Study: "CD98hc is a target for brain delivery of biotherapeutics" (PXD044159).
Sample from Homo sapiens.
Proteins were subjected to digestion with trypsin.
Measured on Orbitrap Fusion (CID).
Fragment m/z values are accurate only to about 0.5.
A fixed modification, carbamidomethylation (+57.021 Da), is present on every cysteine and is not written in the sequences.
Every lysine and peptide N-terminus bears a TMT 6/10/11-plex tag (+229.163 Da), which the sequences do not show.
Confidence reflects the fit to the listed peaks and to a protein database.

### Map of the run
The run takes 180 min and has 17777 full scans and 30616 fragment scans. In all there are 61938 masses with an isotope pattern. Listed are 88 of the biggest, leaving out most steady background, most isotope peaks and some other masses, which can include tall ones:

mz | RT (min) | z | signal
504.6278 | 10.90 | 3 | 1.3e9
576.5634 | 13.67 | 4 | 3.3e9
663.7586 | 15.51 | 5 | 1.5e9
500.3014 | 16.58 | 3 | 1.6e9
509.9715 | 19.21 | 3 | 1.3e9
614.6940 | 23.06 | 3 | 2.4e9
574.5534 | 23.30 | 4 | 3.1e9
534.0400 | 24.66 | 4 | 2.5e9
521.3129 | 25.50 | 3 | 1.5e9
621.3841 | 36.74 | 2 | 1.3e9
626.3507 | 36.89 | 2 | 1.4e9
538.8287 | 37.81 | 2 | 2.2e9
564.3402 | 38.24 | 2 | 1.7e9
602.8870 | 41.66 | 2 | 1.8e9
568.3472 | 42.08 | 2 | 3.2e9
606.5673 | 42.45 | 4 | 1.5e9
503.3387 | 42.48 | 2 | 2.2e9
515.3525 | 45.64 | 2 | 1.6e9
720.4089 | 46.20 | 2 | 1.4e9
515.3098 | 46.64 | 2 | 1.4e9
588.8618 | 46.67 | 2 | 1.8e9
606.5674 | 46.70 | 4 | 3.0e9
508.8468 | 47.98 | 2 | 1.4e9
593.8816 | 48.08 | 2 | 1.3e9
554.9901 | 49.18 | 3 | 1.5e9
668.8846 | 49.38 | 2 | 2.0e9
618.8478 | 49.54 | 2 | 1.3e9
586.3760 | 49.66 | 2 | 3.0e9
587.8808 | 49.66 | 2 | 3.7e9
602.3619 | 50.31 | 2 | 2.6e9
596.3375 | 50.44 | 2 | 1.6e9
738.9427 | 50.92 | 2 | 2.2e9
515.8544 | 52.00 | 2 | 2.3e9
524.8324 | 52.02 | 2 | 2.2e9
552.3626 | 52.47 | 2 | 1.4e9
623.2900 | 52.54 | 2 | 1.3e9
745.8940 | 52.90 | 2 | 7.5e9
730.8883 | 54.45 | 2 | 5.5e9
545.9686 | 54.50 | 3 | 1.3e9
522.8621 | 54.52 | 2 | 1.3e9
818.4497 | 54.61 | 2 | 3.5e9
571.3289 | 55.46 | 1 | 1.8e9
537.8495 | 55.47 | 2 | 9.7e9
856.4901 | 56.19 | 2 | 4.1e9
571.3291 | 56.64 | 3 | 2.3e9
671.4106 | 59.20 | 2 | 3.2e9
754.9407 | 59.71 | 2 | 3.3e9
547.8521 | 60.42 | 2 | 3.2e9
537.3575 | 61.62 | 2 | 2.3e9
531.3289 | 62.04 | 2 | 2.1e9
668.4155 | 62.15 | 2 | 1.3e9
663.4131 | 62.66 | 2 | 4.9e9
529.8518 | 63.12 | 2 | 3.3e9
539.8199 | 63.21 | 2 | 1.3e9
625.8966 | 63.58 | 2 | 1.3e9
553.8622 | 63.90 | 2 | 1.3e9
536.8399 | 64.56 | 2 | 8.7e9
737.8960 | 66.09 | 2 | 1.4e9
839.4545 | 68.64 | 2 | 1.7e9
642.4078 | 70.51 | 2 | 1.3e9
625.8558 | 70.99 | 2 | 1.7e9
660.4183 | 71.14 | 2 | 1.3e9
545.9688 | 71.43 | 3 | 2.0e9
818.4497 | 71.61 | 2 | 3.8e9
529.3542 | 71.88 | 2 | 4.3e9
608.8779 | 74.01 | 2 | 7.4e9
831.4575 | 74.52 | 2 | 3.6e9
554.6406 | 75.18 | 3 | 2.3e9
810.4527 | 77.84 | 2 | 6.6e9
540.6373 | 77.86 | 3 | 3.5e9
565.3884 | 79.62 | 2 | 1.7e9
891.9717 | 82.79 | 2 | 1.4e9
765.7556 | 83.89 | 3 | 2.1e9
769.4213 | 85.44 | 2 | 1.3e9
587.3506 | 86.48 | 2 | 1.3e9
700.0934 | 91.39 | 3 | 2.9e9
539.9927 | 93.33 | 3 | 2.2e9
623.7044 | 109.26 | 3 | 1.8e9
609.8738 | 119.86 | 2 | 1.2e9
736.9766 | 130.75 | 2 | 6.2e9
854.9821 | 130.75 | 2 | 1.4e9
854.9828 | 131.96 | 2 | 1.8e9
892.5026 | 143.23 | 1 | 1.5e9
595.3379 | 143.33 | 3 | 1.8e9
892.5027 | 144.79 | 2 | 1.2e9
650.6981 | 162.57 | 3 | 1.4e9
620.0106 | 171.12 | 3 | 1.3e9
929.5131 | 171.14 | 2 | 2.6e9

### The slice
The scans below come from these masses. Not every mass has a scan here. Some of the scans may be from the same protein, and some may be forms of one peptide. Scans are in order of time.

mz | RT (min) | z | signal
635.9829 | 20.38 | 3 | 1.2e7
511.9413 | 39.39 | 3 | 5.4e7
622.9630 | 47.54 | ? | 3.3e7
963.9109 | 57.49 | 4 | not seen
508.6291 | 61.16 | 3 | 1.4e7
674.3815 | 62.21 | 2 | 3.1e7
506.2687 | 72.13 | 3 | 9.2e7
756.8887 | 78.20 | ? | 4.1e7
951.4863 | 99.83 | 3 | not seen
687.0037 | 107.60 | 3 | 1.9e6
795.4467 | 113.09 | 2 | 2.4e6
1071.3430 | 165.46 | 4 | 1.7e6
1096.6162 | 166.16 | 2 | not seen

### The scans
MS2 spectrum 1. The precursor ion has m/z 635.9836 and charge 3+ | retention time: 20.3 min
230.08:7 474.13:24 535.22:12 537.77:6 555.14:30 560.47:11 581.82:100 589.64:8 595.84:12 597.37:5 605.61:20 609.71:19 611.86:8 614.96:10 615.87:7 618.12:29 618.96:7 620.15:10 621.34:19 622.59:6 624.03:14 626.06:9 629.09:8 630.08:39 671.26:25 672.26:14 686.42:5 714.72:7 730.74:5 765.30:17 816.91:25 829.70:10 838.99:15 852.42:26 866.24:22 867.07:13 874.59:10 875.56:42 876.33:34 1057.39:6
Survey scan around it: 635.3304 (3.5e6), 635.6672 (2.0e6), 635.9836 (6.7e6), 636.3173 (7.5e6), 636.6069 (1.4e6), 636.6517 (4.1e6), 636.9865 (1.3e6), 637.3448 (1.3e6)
Rank 1: FTGHCSCRPGVSGVR
Confidence: 99%
Alternative assignments: nothing close
From: Laminin subunit beta-2 (LAMB2, P55268)
Peaks accounted for:
* 630.08 = p-H2O+++
* 618.12 = b8++ or y11++
* 816.91 = b13++
* 671.26 = y7
* 866.24 = b14++
* 765.30 = y14++
* 535.22 = b3
* 714.72 = y13++
* 537.77 = y10++
* 1057.39 = y10-NH3

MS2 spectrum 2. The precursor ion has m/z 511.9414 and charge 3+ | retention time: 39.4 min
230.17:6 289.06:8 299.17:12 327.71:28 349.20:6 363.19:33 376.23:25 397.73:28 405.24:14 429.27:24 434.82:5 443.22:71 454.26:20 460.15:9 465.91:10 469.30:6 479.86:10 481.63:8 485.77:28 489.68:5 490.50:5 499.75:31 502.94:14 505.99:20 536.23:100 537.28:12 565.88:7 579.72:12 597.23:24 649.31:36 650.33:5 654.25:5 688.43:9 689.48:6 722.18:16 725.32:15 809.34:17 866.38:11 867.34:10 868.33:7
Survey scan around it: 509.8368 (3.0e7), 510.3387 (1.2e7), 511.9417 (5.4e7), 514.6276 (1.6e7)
Rank 1: MVHGACICK
Confidence: 99%
Alternative assignments: nothing close
From: Laminin subunit beta-2 (LAMB2, P55268)
Peaks accounted for:
* 536.23 = y2
* 443.22 = b6++
* 649.31 = y3
* 363.19 = b5++
* 499.75 = b7++
* 327.71 = b4++
* 376.23 = y1
* 597.23 = b3
* 505.99 = p-H2O+++
* 809.34 = y4
* 725.32 = b5
* 405.24 = y4++
* 299.17 = b3++
* 537.28 = y2 isotope
* 579.72 = b8++
* 460.15 = b2
* 469.30 = y6++
* 650.33 = y3 isotope
* 654.25 = b4

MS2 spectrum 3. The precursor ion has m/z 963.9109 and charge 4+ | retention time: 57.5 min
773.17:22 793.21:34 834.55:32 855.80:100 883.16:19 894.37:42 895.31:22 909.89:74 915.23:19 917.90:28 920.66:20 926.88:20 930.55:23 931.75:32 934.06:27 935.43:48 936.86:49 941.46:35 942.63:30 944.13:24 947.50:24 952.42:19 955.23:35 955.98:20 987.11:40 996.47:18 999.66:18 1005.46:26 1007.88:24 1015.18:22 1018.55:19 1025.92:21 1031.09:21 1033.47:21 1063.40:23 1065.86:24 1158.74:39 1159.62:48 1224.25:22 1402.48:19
Rank 1: GQWGFPSCRPCVCNGHADECNTHTGACLGCR at M+2
Confidence: 70%
Alternative assignments: GQWGFPSCRPCVCN(+0.98)GHADECNTHTGACLGCR at M+1 (confidence 15%)
From: Laminin subunit beta-2 (LAMB2, P55268)
Peaks accounted for (top candidate):
* 894.37 = y8
* 1158.74 = b18++
* 793.21 = y7
* 1065.86 = b16++
* 895.31 = y8 isotope

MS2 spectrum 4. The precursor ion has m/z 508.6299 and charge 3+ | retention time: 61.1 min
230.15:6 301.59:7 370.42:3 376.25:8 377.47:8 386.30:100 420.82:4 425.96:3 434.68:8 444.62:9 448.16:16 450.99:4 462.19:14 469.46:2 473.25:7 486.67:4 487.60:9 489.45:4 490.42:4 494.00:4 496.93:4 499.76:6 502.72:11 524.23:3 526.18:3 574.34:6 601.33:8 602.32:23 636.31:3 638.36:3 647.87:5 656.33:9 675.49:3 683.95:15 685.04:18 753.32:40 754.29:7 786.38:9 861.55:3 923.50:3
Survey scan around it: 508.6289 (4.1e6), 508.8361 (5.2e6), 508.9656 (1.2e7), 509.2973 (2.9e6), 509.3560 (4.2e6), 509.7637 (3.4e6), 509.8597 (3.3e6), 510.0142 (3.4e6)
Rank 1: FFGGDR(+14.02)GAPK
Confidence: 90%
Alternative assignments: nothing close
From: Myelin basic protein (MBP, P02686)
Peaks accounted for:
* 386.30 = y5++
* 753.32 = b5
* 462.19 = b6++
* 502.72 = p-H2O+++
* 376.25 = y1
* 601.33 = y4
* 473.25 = y2
* 754.29 = b5 isotope
* 574.34 = y9++
* 638.36 = b4
* 923.50 = b6
* 524.23 = b2

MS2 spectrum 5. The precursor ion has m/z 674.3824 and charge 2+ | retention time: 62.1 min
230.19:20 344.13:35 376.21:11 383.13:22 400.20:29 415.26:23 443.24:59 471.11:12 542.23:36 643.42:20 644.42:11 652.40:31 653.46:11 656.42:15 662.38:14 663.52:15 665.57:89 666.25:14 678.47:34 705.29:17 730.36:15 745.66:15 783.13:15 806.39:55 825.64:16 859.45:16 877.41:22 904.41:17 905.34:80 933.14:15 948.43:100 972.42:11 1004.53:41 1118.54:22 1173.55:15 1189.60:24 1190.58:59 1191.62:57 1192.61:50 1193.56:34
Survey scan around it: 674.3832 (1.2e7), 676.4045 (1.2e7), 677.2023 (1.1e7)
Rank 1: NVVTSFAPQR
Confidence: 99%
Alternative assignments: nothing close
From: Laminin subunit beta-2 (LAMB2, P55268)
Peaks accounted for:
* 948.43 = b7
* 665.57 = p-H2O++
* 905.34 = y8
* 443.24 = b2
* 806.39 = y7
* 1004.53 = y9
* 542.23 = b3
* 344.13 = b1
* 400.20 = y3
* 415.26 = a2
* 877.41 = b6
* 383.13 = y3-NH3
* 643.42 = b4
* 705.29 = y6
* 859.45 = b6-H2O
* 1173.55 = b9
* 730.36 = b5
* 666.25 = p-NH3++
* 471.11 = y4

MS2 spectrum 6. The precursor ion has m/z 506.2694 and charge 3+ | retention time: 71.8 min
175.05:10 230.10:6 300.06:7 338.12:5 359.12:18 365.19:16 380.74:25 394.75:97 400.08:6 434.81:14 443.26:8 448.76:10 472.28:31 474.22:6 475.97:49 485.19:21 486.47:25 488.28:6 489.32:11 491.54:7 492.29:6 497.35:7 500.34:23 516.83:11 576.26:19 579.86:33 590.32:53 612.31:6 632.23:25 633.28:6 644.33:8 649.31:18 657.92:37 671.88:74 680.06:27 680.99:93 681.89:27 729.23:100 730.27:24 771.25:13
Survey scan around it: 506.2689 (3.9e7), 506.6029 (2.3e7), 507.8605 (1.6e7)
Rank 1: ELCRPFFYR
Confidence: 99%
Alternative assignments: nothing close
From: Laminin subunit beta-2 (LAMB2, P55268)
Peaks accounted for:
* 729.23 = y5
* 394.75 = b4++
* 671.88 = b8++
* 590.32 = b7++
* 579.86 = y8++
* 472.28 = b2
* 632.23 = y4 or b3
* 730.27 = y5 isotope
* 500.34 = p-H2O+++
* 485.19 = y3
* 359.12 = b1
* 365.19 = y5++
* 516.83 = b6++
* 175.05 = y1
* 338.12 = y2

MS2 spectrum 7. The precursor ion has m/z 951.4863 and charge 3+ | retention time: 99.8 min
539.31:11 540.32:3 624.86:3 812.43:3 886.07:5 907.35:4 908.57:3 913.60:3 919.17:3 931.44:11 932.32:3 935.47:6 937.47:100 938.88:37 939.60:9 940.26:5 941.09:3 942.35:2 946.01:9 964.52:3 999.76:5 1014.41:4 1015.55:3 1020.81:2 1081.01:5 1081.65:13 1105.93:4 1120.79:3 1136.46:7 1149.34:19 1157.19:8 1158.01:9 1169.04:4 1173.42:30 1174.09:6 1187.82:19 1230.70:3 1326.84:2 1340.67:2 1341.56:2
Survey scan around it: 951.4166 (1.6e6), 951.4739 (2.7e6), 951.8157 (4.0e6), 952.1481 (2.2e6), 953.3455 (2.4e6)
Rank 1: FSWGAEGQRPGFGYGGRASDYK at M+1
Confidence: 75%
Alternative assignments: nothing close
From: Myelin basic protein (MBP, P02686), if the peptide is right
Peaks accounted for:
* 539.31 = y2
* 1157.19 = b20++
* 907.35 = b6
* 812.43 = y5
* 964.52 = b7
* 1230.70 = b9-H2O
* 624.86 = b9++
* 540.32 = y2 isotope
* 942.35 = b16++

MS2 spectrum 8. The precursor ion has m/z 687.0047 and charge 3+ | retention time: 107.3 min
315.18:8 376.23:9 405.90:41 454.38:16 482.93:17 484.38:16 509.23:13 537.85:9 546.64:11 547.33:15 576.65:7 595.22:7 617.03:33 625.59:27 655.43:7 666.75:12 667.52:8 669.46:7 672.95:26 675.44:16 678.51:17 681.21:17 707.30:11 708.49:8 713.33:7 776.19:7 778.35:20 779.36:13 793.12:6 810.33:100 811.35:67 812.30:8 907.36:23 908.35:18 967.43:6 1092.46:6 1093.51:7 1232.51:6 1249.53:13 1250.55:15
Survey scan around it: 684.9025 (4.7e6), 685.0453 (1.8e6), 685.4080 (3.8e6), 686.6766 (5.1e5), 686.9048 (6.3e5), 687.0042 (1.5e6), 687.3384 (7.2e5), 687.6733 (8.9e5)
Rank 1: FSWGAEGQR(+0.98)PGFGYGGR
Confidence: 40%
Alternative assignments: nothing close
From: Myelin basic protein (MBP, P02686), if the peptide is right
Peaks accounted for:
* 810.33 = y8
* 811.35 = y8 isotope
* 405.90 = y8++
* 625.59 = b9++
* 907.36 = b6
* 778.35 = b5
* 681.21 = p-H2O+++
* 482.93 = b7++
* 454.38 = b6++
* 484.38 = y9++
* 1249.53 = b9
* 509.23 = y5
* 779.36 = b5 isotope
* 707.30 = b4
* 546.64 = b8++
* 537.85 = b8-H2O++
* 576.65 = y11++
* 713.33 = y7
* 967.43 = y9
* 1092.46 = b8
* 1232.51 = b9-NH3

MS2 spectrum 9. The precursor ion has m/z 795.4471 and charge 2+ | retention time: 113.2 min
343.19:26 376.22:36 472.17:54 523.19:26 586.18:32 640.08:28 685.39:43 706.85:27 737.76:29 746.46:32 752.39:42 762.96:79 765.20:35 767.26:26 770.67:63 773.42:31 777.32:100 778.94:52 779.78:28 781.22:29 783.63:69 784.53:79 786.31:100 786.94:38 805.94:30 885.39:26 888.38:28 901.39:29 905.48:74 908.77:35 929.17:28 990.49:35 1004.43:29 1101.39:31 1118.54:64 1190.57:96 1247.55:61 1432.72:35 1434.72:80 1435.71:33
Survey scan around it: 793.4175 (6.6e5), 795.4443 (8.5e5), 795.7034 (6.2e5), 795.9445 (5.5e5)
Against scan 5, the neutral mass is about 242.13 Da heavier. The peaks in common include scan 5's y8 and y9. Shifted by that mass: that scan's b1 to 586.18 (b3 here), b2 to 685.39 (b4 here), b3 to 784.53 (b5 here), b4 to 885.39 (b6 here), b7 to 1190.57 (b9 here).
Rank 1: IQ(+0.98)NVVTSFAPQR
Confidence: 99%
Alternative assignments: nothing close
From: Laminin subunit beta-2 (LAMB2, P55268)
Peaks accounted for:
* 786.31 = p-H2O++
* 1190.57 = b9
* 784.53 = b5
* 905.48 = y8
* 1118.54 = y10
* 1247.55 = y11
* 472.17 = b2
* 685.39 = b4
* 586.18 = b3
* 1004.43 = y9
* 888.38 = y8-NH3
* 885.39 = b6
* 343.19 = b1
* 767.26 = b5-NH3

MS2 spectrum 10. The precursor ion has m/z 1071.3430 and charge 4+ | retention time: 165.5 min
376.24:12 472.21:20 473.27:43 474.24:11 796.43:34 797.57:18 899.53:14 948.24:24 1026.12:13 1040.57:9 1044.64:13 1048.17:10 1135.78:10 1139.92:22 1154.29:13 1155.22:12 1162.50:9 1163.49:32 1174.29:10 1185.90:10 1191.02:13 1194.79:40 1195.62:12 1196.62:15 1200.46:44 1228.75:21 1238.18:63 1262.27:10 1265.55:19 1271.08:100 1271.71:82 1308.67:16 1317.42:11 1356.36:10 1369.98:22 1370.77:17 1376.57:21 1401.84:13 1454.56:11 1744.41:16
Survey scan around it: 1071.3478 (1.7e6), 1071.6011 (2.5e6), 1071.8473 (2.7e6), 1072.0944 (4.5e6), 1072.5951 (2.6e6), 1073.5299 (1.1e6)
Rank 1: LEPQVPEQWAELELIVQRPGPVPAHSLCGHLVPK
Confidence: 99%
Alternative assignments: nothing close
From: Laminin subunit beta-2 (LAMB2, P55268)
Peaks accounted for:
* 1271.08 = y32+++ or b32+++
* 1271.71 = b20++
* 1200.46 = b30+++
* 473.27 = y2
* 1194.79 = b18++
* 796.43 = b5
* 948.24 = y16++
* 1369.98 = b22++
* 1139.92 = y19++
* 1376.57 = y10
* 472.21 = b2
* 797.57 = b5 isotope
* 1744.41 = y29++
* 1196.62 = y20++
* 899.53 = y15++
* 1154.29 = b29+++
* 1026.12 = y17++
* 376.24 = y1
* 1317.42 = y22++
* 474.24 = y2 isotope

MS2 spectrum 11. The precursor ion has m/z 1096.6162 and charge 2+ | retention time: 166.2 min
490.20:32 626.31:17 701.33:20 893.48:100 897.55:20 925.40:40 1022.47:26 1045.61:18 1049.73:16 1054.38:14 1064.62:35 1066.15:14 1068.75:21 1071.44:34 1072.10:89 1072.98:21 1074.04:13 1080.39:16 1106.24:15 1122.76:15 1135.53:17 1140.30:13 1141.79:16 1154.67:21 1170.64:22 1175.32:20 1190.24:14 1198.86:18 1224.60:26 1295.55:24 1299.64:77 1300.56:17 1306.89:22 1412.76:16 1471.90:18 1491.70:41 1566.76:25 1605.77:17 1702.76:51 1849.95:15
Rank 1: IFPNPVCLEPGISYK
Confidence: 99%
Alternative assignments: nothing close
From: Laminin subunit beta-2 (LAMB2, P55268)
Peaks accounted for:
* 893.48 = y6
* 1299.64 = b9
* 1702.76 = y13
* 1491.70 = y11
* 925.40 = y14++
* 490.20 = b2
* 1022.47 = y7
* 1566.76 = b12
* 1295.55 = y9
* 1170.64 = b8
* 897.55 = b6
* 701.33 = b4
* 626.31 = y3
* 1135.53 = y8
* 1300.56 = b9 isotope
* 1605.77 = y12
* 1849.95 = y14

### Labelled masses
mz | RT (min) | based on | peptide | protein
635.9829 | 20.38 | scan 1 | FTGHCSCRPGVSGVR | LAMB2
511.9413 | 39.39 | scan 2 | MVHGACICK | LAMB2
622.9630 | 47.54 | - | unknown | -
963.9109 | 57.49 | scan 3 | GQWGFPSCRPCVCNGHADECNTHTGACLGCR at M+2 (uncertain) | LAMB2
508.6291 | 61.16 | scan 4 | FFGGDR(+14.02)GAPK | MBP
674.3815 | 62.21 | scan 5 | NVVTSFAPQR | LAMB2
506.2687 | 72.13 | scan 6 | ELCRPFFYR | LAMB2
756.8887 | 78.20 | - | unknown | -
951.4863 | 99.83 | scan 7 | FSWGAEGQRPGFGYGGRASDYK at M+1 (uncertain) | MBP, if the peptide is right
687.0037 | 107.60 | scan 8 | FSWGAEGQR(+0.98)PGFGYGGR (only a guess) | MBP, if the peptide is right
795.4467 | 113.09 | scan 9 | IQ(+0.98)NVVTSFAPQR | LAMB2
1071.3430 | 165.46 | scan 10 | LEPQVPEQWAELELIVQRPGPVPAHSLCGHLVPK | LAMB2
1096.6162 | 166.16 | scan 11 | IFPNPVCLEPGISYK | LAMB2

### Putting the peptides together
- Scans 1, 2, 3, 5, 6, 9, 10 and 11: 8 peptides of Laminin subunit beta-2 (LAMB2, P55268). These scans cover residues 108-119, 305-313, 387-395, 627-660, 676-690, 867-897 and 1158-1172 of its 1798 residues.